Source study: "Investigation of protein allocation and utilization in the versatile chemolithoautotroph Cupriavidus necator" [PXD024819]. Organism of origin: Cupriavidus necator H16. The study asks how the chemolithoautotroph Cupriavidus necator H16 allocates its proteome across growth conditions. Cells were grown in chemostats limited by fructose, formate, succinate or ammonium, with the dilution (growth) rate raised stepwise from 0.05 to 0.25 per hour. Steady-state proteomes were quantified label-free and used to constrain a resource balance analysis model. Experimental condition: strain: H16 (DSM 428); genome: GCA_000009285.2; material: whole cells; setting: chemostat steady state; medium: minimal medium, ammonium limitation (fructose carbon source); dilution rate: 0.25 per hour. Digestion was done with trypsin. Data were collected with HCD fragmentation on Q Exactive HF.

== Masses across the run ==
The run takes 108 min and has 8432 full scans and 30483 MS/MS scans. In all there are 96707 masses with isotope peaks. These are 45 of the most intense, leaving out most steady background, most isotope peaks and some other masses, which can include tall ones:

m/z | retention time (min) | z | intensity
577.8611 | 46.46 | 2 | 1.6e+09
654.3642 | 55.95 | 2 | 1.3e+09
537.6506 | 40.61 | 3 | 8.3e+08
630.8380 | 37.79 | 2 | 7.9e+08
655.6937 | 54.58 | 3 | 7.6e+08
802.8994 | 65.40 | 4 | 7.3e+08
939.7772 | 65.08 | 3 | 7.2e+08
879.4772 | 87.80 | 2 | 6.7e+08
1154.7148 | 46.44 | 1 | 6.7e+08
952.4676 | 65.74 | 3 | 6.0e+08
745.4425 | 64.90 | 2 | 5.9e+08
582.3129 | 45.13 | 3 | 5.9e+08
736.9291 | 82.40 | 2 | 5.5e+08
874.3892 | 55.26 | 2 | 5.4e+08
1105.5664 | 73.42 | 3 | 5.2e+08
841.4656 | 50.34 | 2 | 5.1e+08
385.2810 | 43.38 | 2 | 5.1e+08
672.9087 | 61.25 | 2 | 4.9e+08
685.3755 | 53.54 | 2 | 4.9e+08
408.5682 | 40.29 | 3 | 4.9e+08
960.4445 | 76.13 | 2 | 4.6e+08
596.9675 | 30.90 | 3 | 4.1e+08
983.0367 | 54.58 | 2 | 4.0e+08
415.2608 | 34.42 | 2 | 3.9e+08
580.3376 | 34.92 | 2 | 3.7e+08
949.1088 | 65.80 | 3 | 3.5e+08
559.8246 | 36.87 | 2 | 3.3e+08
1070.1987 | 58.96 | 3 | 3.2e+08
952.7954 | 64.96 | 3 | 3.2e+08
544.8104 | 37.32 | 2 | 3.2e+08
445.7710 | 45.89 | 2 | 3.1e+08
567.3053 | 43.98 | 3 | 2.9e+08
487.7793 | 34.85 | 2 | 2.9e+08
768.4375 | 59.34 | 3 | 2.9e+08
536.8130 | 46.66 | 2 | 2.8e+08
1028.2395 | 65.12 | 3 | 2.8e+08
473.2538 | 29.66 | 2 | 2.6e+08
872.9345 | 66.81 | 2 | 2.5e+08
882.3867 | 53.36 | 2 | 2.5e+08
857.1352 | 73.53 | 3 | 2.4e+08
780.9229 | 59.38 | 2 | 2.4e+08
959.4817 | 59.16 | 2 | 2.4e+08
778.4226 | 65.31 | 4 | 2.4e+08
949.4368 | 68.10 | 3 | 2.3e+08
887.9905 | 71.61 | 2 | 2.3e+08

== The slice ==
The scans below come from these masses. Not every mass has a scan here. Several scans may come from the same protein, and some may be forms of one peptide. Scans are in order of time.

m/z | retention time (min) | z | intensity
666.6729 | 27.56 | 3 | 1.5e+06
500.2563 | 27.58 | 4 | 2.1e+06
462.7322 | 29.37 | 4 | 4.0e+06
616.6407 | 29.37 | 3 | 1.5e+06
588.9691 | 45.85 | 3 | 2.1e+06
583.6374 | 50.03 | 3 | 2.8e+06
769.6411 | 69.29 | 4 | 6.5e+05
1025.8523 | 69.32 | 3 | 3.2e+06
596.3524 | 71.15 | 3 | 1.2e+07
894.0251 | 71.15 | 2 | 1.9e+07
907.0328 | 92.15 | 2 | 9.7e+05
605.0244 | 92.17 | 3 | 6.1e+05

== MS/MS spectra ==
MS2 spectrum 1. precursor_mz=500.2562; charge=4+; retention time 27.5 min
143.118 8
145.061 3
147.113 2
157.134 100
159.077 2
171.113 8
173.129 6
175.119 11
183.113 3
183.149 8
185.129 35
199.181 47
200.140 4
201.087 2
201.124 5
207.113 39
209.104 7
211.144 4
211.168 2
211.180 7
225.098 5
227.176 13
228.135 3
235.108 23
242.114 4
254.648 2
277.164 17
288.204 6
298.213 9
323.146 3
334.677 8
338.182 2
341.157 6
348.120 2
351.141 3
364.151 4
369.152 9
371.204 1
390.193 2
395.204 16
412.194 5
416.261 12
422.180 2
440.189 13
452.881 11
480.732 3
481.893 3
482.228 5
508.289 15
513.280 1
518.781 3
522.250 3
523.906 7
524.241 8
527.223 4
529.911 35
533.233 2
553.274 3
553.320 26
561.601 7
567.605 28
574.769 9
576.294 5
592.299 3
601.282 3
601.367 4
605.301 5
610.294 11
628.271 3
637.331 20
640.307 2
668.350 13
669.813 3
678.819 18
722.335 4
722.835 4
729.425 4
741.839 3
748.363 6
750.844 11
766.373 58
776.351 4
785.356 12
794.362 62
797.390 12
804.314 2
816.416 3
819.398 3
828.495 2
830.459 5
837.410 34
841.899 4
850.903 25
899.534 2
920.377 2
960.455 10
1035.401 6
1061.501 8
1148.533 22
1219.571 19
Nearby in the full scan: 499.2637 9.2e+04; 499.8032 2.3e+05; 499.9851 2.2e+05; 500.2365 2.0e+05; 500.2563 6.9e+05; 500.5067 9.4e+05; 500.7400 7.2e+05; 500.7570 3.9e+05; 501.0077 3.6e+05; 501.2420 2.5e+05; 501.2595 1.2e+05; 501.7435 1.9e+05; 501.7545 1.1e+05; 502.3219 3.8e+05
Potential peptides:
1. AIILSGSHASTYEDHQLR | 0.99
Protein: GMP synthase [glutamine-hydrolyzing] (guaA, Q0KA43)
Matched peaks: 145.061 -> int SG, 157.134 -> a2, 159.077 -> int AS, 173.129 -> int LS-CO, 175.119 -> y1, 183.113 -> int LS-H2O, 185.129 -> b2, 199.181 -> int II-CO, 201.124 -> int LS, 209.104 -> int HA, 225.098 -> int SH, 227.176 -> int II, 277.164 -> y4²⁺, 288.204 -> y2, 298.213 -> b3, 334.677 -> y5²⁺, 369.152 -> int SGSH, 390.193 -> y6-H2O²⁺, 416.261 -> y3, 452.881 -> y11³⁺, 480.732 -> y7²⁺, 481.893 -> y12³⁺, 482.228 -> y12³⁺+i, 522.250 -> y8-H2O²⁺, 529.911 -> y14³⁺, 553.320 -> y4, 567.605 -> y15³⁺, 574.769 -> y9²⁺, 601.282 -> y10-H2O²⁺, 605.301 -> y16³⁺, 610.294 -> y10²⁺, 668.350 -> y5, 669.813 -> y11-H2O²⁺, 678.819 -> y11²⁺, 722.335 -> y12²⁺, 722.835 -> y12²⁺+i, 741.839 -> y13-H2O²⁺, 750.844 -> y13²⁺, 785.356 -> y14-H2O²⁺, 794.362 -> y14²⁺, 797.390 -> y6, 841.899 -> y15-H2O²⁺, 850.903 -> y15²⁺, 960.455 -> y7, 1061.501 -> y8, 1148.533 -> y9, 1219.571 -> y10

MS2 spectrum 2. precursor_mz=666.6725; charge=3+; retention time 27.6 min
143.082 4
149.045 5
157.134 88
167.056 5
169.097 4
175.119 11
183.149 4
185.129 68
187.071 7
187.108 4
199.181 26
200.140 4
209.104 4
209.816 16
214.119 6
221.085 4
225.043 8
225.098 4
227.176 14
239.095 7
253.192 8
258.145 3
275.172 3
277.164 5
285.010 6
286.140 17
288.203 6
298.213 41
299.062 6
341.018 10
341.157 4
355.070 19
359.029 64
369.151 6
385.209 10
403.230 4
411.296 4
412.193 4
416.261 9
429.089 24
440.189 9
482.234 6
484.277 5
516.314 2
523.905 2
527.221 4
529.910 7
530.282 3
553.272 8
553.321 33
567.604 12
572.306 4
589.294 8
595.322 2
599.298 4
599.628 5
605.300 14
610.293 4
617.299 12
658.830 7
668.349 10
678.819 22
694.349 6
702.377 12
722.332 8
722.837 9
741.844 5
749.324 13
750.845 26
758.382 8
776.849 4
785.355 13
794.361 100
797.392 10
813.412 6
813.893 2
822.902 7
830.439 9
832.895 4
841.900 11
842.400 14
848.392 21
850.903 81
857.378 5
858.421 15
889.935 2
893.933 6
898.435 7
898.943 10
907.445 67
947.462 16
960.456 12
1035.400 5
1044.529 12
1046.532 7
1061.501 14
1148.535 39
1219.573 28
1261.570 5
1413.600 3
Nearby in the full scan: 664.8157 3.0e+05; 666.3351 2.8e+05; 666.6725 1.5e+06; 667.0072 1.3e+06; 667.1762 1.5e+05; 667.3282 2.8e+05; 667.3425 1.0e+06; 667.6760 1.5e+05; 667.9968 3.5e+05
The same neutral mass as scan 1, in a different charge state and at about the same time. The peaks in common include scan 1's y10²⁺, y11²⁺, y12²⁺, y13²⁺, y14²⁺, y15²⁺, y15³⁺ and y16³⁺.
Potential peptides:
1. AIILSGSHASTYEDHQLR | 0.99
Protein: GMP synthase [glutamine-hydrolyzing] (guaA, Q0KA43)
Matched peaks: 157.134 -> a2, 175.119 -> y1, 185.129 -> b2, 199.181 -> int II-CO, 209.104 -> int HA, 225.098 -> int SH, 227.176 -> int II, 258.145 -> int LSG, 277.164 -> y4²⁺, 288.203 -> y2, 298.213 -> b3, 369.151 -> int SGSH, 411.296 -> b4, 416.261 -> y3, 553.321 -> y4, 567.604 -> y15³⁺, 605.300 -> y16³⁺, 610.293 -> y10²⁺, 668.349 -> y5, 678.819 -> y11²⁺, 722.332 -> y12²⁺, 722.837 -> y12²⁺+i, 741.844 -> y13-H2O²⁺, 750.845 -> y13²⁺, 785.355 -> y14-H2O²⁺, 794.361 -> y14²⁺, 797.392 -> y6, 841.900 -> y15-H2O²⁺, 842.400 -> y15-H2O²⁺+i, 850.903 -> y15²⁺, 898.435 -> y16-H2O²⁺, 898.943 -> y16-H2O²⁺+i, 907.445 -> y16²⁺, 960.456 -> y7, 1061.501 -> y8, 1148.535 -> y9, 1219.573 -> y10
Apparently also in the isolation window: ASNQAGEAGAVNVQGEIQQK, charge 3, m/z 667.00; its peaks: 275.172 -> y2, 403.230 -> y3, 516.314 -> y4, 702.377 -> y6, 830.439 -> y7, 857.378 -> b10

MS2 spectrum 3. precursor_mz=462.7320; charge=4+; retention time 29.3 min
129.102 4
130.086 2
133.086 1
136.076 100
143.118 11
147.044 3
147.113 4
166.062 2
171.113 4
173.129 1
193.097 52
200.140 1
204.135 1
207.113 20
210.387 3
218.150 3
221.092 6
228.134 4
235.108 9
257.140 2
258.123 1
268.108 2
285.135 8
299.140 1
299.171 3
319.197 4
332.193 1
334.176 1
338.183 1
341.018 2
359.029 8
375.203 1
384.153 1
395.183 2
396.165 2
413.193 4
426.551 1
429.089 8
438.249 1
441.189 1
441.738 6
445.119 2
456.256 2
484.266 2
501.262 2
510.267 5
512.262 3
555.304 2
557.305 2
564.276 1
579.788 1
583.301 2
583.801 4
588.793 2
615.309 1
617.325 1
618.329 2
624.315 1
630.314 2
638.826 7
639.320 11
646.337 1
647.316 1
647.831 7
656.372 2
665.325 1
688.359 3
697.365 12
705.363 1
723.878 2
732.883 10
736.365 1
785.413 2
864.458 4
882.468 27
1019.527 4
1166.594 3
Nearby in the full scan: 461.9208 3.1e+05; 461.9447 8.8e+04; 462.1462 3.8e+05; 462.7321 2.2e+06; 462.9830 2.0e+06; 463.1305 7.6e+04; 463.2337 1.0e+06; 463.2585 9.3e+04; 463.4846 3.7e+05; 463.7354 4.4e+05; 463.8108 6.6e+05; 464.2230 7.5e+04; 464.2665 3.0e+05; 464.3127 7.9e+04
Potential peptides:
1. GYYAVQFHPEVTHTAK | 0.99
Protein: GMP synthase [glutamine-hydrolyzing] (guaA, Q0KA43)
Matched peaks: 129.102 -> y1-H2O, 130.086 -> y1-NH3, 136.076 -> imm(Y), 143.118 -> int AV-CO, 147.113 -> y1, 171.113 -> int AV, 193.097 -> a2, 200.140 -> y2-H2O, 207.113 -> int YA-CO, 218.150 -> y2, 221.092 -> b2, 228.134 -> int VQ, 235.108 -> int YA, 257.140 -> int FH-CO, 285.135 -> int FH, 299.171 -> int AVQ, 319.197 -> y3, 334.176 -> int YAV, 338.183 -> int VTH, 375.203 -> int VQF, 384.153 -> b3, 413.193 -> int QFH, 438.249 -> y4-H2O, 441.738 -> y8²⁺, 456.256 -> y4, 501.262 -> y9-H2O²⁺, 510.267 -> y9²⁺, 512.262 -> int VQFH, 557.305 -> y5, 564.276 -> int PEVTH, 583.801 -> y10²⁺, 638.826 -> y11-H2O²⁺, 639.320 -> y11-NH3²⁺, 647.831 -> y11²⁺, 656.372 -> y6, 665.325 -> int PEVTHT, 688.359 -> y12-H2O²⁺, 697.365 -> y12²⁺, 723.878 -> y13-H2O²⁺, 732.883 -> y13²⁺, 785.413 -> y7, 864.458 -> y8-H2O, 882.468 -> y8, 1019.527 -> y9, 1166.594 -> y10

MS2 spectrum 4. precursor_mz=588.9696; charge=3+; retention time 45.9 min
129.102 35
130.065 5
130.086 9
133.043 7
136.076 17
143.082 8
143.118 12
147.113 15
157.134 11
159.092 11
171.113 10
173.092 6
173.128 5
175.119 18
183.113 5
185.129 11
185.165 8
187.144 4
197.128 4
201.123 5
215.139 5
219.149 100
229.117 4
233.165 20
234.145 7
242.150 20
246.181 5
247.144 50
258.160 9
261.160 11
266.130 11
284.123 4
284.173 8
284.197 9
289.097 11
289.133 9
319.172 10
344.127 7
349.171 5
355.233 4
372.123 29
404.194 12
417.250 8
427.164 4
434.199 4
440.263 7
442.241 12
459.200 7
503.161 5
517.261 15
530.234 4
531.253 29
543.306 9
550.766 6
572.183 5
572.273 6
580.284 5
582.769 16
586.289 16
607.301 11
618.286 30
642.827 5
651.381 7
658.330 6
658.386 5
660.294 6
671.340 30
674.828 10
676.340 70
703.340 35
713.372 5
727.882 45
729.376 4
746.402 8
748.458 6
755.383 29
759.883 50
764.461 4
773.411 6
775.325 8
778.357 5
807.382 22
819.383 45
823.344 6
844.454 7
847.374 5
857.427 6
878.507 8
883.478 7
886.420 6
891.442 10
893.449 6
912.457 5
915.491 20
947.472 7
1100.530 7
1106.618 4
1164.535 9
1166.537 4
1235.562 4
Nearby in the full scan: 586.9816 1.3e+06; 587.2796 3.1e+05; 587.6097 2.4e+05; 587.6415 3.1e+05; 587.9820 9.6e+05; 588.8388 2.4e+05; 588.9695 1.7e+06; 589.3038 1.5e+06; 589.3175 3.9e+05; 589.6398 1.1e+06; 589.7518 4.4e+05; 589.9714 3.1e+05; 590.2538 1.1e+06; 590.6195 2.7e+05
Potential peptides:
1. FVLGIAGC(+57.02)KPDWVM(+15.99)R | 0.99
Protein: GMP synthase [glutamine-hydrolyzing] (guaA, Q0KA43)
Matched peaks: 133.043 -> imm(C(cam)), 159.092 -> imm(W), 175.119 -> y1, 219.149 -> a2, 242.150 -> int GIA, 247.144 -> b2, 284.197 -> int LGI, 289.097 -> int AGC(+57.02), 355.233 -> int LGIA, 404.194 -> y3-NH3, 417.250 -> b4, 543.306 -> y4-CH4SO, 550.766 -> y9-CH4SO²⁺, 582.769 -> y9²⁺, 586.289 -> y10-CH4SO²⁺, 607.301 -> y4, 618.286 -> y10²⁺, 642.827 -> y11-CH4SO²⁺, 658.330 -> y5-CH4SO, 658.386 -> b7, 671.340 -> y12-CH4SO²⁺, 674.828 -> y11²⁺, 703.340 -> y12²⁺, 713.372 -> b13-H2O²⁺, 727.882 -> y13-CH4SO²⁺, 755.383 -> y6-CH4SO, 759.883 -> y13²⁺, 819.383 -> y6, 883.478 -> y7-CH4SO, 947.472 -> y7, 1100.530 -> y9-CH4SO, 1164.535 -> y9, 1235.562 -> y10
Apparently also in the isolation window: STLLHVLGGLDEPDSGR, charge 3, m/z 589.31; its peaks: 319.172 -> y3, 434.199 -> y4, 531.253 -> y5, 651.381 -> b6, 660.294 -> y6, 775.325 -> y7, 878.507 -> b9, 1106.618 -> b11

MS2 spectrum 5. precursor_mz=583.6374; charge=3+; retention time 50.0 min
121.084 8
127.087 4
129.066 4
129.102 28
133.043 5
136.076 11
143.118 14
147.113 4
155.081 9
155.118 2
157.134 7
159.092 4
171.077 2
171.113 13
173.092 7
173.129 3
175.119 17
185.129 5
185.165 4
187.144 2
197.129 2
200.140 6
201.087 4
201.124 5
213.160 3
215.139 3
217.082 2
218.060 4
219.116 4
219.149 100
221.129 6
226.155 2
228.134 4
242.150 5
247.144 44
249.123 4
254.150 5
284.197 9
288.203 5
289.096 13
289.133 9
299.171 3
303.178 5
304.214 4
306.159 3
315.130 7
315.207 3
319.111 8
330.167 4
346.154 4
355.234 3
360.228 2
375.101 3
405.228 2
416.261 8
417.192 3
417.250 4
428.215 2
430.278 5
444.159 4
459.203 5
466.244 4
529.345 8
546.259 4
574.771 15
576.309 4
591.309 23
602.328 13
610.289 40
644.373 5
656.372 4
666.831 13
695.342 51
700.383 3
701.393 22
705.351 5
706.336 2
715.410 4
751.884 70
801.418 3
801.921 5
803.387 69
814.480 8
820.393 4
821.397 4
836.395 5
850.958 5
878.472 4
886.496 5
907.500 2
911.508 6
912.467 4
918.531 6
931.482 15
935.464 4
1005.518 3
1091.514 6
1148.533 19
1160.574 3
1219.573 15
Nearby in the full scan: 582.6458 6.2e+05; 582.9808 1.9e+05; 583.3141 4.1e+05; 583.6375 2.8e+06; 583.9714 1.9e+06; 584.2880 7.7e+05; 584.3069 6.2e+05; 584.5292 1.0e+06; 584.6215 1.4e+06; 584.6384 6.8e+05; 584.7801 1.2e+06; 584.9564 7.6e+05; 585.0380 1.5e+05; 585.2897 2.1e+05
Relative to scan 4, the neutral mass is about 16.00 Da lighter. Recurring here: scan 4's b2, b4 and y1. Moved by the same mass, divided by the ion's charge: scan 4's y4 to 591.309, y6 to 803.387, y7 to 931.482, y9 to 1148.533, y9²⁺ to 574.771.
Potential peptides:
1. FVLGIAGC(+57.02)KPDWVMR | 0.99
Protein: GMP synthase [glutamine-hydrolyzing] (guaA, Q0KA43)
Matched peaks: 129.066 -> int AG, 133.043 -> imm(C(cam)), 143.118 -> int LG-CO, 157.134 -> int IA-CO, 159.092 -> imm(W), 171.113 -> int LG, 175.119 -> y1, 185.129 -> int IA, 185.165 -> int VL-CO, 213.160 -> int VL, 218.060 -> int GC(+57.02), 219.149 -> a2, 226.155 -> int KP, 242.150 -> int GIA, 247.144 -> b2, 284.197 -> int LGI, 289.096 -> int AGC(+57.02), 289.133 -> y2-NH3, 299.171 -> int GIAG, 306.159 -> y2, 346.154 -> int GC(+57.02)K, 355.234 -> int LGIA, 360.228 -> b3, 405.228 -> y3, 417.192 -> int AGC(+57.02)K, 417.250 -> b4, 466.244 -> y7²⁺, 546.259 -> y8²⁺, 574.771 -> y9²⁺, 591.309 -> y4, 610.289 -> y10²⁺, 666.831 -> y11²⁺, 695.342 -> y12²⁺, 706.336 -> y5, 751.884 -> y13²⁺, 801.418 -> y14²⁺, 801.921 -> y14²⁺+i, 803.387 -> y6, 931.482 -> y7, 1091.514 -> y8, 1148.533 -> y9, 1219.573 -> y10

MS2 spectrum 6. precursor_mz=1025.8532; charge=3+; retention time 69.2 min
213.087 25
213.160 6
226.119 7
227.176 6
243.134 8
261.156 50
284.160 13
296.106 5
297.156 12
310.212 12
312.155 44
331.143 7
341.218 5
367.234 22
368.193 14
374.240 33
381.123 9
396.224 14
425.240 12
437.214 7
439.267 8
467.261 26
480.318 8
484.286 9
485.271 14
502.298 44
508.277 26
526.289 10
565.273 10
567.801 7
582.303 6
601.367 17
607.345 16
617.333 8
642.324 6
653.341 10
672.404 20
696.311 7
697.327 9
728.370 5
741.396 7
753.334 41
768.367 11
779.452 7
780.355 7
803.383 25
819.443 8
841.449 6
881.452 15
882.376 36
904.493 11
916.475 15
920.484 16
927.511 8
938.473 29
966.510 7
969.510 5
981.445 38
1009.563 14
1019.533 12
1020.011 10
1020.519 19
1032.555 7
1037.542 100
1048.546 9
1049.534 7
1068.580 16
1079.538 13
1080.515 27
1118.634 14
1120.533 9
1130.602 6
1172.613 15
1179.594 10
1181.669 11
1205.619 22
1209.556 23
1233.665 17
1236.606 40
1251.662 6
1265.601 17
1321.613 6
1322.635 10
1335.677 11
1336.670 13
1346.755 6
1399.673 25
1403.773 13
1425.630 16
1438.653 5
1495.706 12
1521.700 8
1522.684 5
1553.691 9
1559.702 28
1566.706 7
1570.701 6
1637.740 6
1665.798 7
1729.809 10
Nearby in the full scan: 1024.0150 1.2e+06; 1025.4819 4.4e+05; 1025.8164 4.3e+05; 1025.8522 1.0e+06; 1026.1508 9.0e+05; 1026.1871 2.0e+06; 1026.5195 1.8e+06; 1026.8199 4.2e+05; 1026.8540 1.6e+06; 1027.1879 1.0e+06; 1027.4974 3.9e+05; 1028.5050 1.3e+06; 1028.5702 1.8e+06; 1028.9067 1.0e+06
Potential peptides:
1. APQAVWDLGVPVLGIC(+57.02)YGMQTM(+15.99)AVQLGGK | 0.95
Protein: GMP synthase [glutamine-hydrolyzing] (guaA, Q0KA43)
Matched peaks: 213.160 -> int VL, 226.119 -> int PQ, 261.156 -> y3, 297.156 -> b3, 310.212 -> int PVL, 331.143 -> int GIC(+57.02), 341.218 -> int VQL, 367.234 -> int LGVP, 368.193 -> b4, 374.240 -> y4, 381.123 -> int C(+57.02)YG, 396.224 -> int PQAV, 439.267 -> a5, 467.261 -> b5, 480.318 -> int PVLGI, 485.271 -> y5-NH3, 502.298 -> y5, 582.303 -> int PQAVW, 601.367 -> y6, 653.341 -> b6, 672.404 -> y7, 697.327 -> int PQAVWD, 768.367 -> b7, 780.355 -> y14²⁺, 819.443 -> y8, 881.452 -> b8, 920.484 -> y9, 938.473 -> b9, 1019.533 -> b10-H2O, 1020.011 -> y19²⁺, 1020.519 -> b10-NH3, 1037.542 -> b10, 1048.546 -> y10, 1172.613 -> y12-CH4SO, 1179.594 -> y11, 1233.665 -> b12, 1236.606 -> y12, 1335.677 -> y13-CH4SO, 1336.670 -> y13-CH4SO+i, 1346.755 -> b13, 1399.673 -> y13, 1403.773 -> b14, 1495.706 -> y14-CH4SO, 1559.702 -> y14, 1729.809 -> y16

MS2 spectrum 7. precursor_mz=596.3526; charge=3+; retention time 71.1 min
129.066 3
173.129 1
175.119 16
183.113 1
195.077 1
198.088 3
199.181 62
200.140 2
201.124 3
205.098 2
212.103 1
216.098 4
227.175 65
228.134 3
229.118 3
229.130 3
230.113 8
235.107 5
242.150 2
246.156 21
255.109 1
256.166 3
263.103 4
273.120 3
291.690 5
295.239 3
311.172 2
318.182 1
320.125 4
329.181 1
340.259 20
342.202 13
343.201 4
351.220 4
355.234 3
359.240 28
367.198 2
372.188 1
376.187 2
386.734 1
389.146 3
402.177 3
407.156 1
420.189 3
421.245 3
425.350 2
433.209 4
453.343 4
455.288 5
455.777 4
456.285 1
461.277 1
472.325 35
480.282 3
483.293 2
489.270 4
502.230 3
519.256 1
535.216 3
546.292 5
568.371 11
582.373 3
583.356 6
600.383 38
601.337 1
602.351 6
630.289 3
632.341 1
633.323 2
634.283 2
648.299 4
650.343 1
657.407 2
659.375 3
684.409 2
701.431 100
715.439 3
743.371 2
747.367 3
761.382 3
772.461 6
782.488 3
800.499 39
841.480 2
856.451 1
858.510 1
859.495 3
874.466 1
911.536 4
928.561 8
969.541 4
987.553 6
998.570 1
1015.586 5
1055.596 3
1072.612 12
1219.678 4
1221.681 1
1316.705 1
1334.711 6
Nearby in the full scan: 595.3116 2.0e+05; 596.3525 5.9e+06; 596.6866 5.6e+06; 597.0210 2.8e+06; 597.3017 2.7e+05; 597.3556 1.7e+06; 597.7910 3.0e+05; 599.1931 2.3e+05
Potential peptides:
1. ILILDFGSQVTQLIAR | 0.99
Protein: GMP synthase [glutamine-hydrolyzing] (guaA, Q0KA43)
Matched peaks: 173.129 -> int VT-CO, 175.119 -> y1, 183.113 -> int VT-H2O, 198.088 -> int SQ-H2O, 199.181 -> a2, 200.140 -> int QV-CO, 201.124 -> int VT, 205.098 -> int FG, 212.103 -> int TQ-H2O, 216.098 -> int SQ, 227.175 -> b2, 228.134 -> int QV, 229.118 -> int LD, 229.130 -> y2-NH3, 230.113 -> int TQ, 235.107 -> int DF-CO, 242.150 -> int QL, 246.156 -> y2, 255.109 -> int GSQ-H2O, 263.103 -> int DF, 273.120 -> int GSQ, 311.172 -> int QVT-H2O, 320.125 -> int DFG, 329.181 -> int QVT, 340.259 -> b3, 342.202 -> int ILD, 343.201 -> int TQL, 351.220 -> y6²⁺, 355.234 -> int QLI, 359.240 -> y3, 372.188 -> int GSQV, 376.187 -> int LDF, 407.156 -> int DFGS, 420.189 -> int FGSQ, 425.350 -> a4, 433.209 -> int LDFG, 453.343 -> b4, 455.288 -> int LILD, 455.777 -> y8-H2O²⁺, 456.285 -> int TQLI, 472.325 -> y4, 489.270 -> int ILDF, 568.371 -> b5, 583.356 -> y5-NH3, 600.383 -> y5, 601.337 -> y11-H2O²⁺, 684.409 -> y6-NH3, 701.431 -> y6, 715.439 -> b6, 772.461 -> b7, 782.488 -> y7-H2O, 800.499 -> y7, 841.480 -> b8-H2O, 859.495 -> b8, 911.536 -> y8-NH3, 928.561 -> y8, 969.541 -> b9-H2O, 987.553 -> b9, 998.570 -> y9-NH3, 1015.586 -> y9, 1072.612 -> y10, 1219.678 -> y11, 1316.705 -> y12-H2O, 1334.711 -> y12

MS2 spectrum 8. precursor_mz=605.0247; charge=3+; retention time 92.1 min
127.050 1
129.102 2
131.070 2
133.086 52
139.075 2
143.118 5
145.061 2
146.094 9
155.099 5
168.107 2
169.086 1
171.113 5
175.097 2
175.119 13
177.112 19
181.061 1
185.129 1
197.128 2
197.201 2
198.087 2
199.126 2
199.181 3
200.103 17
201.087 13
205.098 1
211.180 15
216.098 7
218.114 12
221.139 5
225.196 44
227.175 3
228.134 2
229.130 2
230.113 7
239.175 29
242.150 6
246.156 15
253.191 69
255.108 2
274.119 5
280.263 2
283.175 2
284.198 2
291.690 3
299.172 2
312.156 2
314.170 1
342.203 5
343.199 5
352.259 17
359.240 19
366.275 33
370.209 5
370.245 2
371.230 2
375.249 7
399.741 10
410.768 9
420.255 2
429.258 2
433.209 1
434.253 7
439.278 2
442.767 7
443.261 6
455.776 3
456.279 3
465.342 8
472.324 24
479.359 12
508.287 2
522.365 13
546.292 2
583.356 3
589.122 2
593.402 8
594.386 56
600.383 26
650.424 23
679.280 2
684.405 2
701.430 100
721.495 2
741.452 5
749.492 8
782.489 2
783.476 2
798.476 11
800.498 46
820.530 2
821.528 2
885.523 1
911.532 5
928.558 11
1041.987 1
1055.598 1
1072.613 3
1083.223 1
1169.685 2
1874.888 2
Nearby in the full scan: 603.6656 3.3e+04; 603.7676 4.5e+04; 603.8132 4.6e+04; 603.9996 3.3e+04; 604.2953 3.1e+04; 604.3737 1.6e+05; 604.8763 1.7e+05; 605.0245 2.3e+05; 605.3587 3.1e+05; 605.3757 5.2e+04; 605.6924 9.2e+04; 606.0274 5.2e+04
Against scan 7, the neutral mass is about 26.02 Da heavier. Recurring here: that scan's y2, y3, y4, y5, y6, y7, y8 and y10. Moved by the same mass: that scan's b2 to 253.191, b3 to 366.275, b4 to 479.359, b5 to 594.386, b6 to 741.452.
Potential peptides:
1. (+26.02)-ILILDFGSQVTQLIAR | 0.90
Protein: GMP synthase [glutamine-hydrolyzing] (guaA, Q0KA43)
Matched peaks: 127.050 -> int GS-H2O, 145.061 -> int GS, 175.119 -> y1, 185.129 -> int IA, 198.087 -> int SQ-H2O, 199.181 -> int LI-CO, 205.098 -> int FG, 216.098 -> int SQ, 225.196 -> a2, 227.175 -> int LI, 228.134 -> int QV, 229.130 -> y2-NH3, 230.113 -> int TQ, 242.150 -> int QL, 246.156 -> y2, 253.191 -> b2, 342.203 -> int ILD, 343.199 -> int TQL, 359.240 -> y3, 366.275 -> b3, 433.209 -> int LDFG, 455.776 -> y8-H2O²⁺, 456.279 -> int TQLI, 472.324 -> y4, 479.359 -> b4, 583.356 -> y5-NH3, 594.386 -> b5, 600.383 -> y5, 684.405 -> y6-NH3, 701.430 -> y6, 741.452 -> b6, 782.489 -> y7-H2O, 783.476 -> y7-NH3, 798.476 -> b7, 800.498 -> y7, 911.532 -> y8-NH3, 928.558 -> y8, 1072.613 -> y10

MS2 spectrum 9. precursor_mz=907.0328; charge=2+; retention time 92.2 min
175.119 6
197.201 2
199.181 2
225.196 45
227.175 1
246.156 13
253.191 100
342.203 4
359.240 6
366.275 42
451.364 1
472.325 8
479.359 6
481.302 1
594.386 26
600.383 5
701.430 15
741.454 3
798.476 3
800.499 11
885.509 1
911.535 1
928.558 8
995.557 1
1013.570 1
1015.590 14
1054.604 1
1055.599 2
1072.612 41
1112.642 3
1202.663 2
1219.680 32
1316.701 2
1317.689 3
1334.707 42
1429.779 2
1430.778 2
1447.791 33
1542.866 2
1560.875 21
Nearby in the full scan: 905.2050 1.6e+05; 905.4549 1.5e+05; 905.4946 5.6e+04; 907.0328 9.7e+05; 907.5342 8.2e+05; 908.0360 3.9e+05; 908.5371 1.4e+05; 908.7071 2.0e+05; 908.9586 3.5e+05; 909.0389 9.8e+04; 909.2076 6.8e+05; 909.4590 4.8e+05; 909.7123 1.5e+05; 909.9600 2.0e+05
Same neutral mass as scan 8, in a different charge state and at about the same time. The peaks in common include that scan's y2, y3, y4, y5, y6, y7, y8 and y10.
Potential peptides:
1. (+26.02)-ILILDFGSQVTQLIAR | 0.85
2. something else | 0.15
Protein: GMP synthase [glutamine-hydrolyzing] (guaA, Q0KA43)
Matched peaks: 175.119 -> y1, 199.181 -> int LI-CO, 225.196 -> a2, 227.175 -> int LI, 246.156 -> y2, 253.191 -> b2, 342.203 -> int ILD, 359.240 -> y3, 366.275 -> b3, 451.364 -> a4, 472.325 -> y4, 479.359 -> b4, 594.386 -> b5, 600.383 -> y5, 701.430 -> y6, 741.454 -> b6, 798.476 -> b7, 800.499 -> y7, 885.509 -> b8, 911.535 -> y8-NH3, 928.558 -> y8, 995.557 -> b9-H2O, 1013.570 -> b9, 1015.590 -> y9, 1054.604 -> y10-H2O, 1072.612 -> y10, 1112.642 -> b10, 1202.663 -> y11-NH3, 1219.680 -> y11, 1316.701 -> y12-H2O, 1317.689 -> y12-NH3, 1334.707 -> y12, 1429.779 -> y13-H2O, 1430.778 -> y13-H2O+i, 1447.791 -> y13, 1542.866 -> y14-H2O, 1560.875 -> y14

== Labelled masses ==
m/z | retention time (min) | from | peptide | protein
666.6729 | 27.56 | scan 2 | AIILSGSHASTYEDHQLR | guaA
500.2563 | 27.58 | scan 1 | AIILSGSHASTYEDHQLR | guaA
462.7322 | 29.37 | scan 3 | GYYAVQFHPEVTHTAK | guaA
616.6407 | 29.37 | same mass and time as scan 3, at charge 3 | GYYAVQFHPEVTHTAK | guaA
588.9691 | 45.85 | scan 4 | FVLGIAGC(+57.02)KPDWVM(+15.99)R | guaA
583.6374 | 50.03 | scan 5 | FVLGIAGC(+57.02)KPDWVMR | guaA
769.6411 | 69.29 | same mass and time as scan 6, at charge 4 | APQAVWDLGVPVLGIC(+57.02)YGMQTM(+15.99)AVQLGGK | guaA
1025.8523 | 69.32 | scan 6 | APQAVWDLGVPVLGIC(+57.02)YGMQTM(+15.99)AVQLGGK | guaA
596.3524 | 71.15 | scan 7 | ILILDFGSQVTQLIAR | guaA
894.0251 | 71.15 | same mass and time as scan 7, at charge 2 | ILILDFGSQVTQLIAR | guaA
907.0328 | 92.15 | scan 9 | (+26.02)-ILILDFGSQVTQLIAR | guaA
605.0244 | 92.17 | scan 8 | (+26.02)-ILILDFGSQVTQLIAR | guaA

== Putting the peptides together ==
- Scans 1, 2, 3, 4, 5, 6, 7, 8 and 9: 5 peptides of GMP synthase [glutamine-hydrolyzing] (guaA, Q0KA43). These scans cover residues 5-20, 48-94, 169-184 and 192-206 of its 539 residues.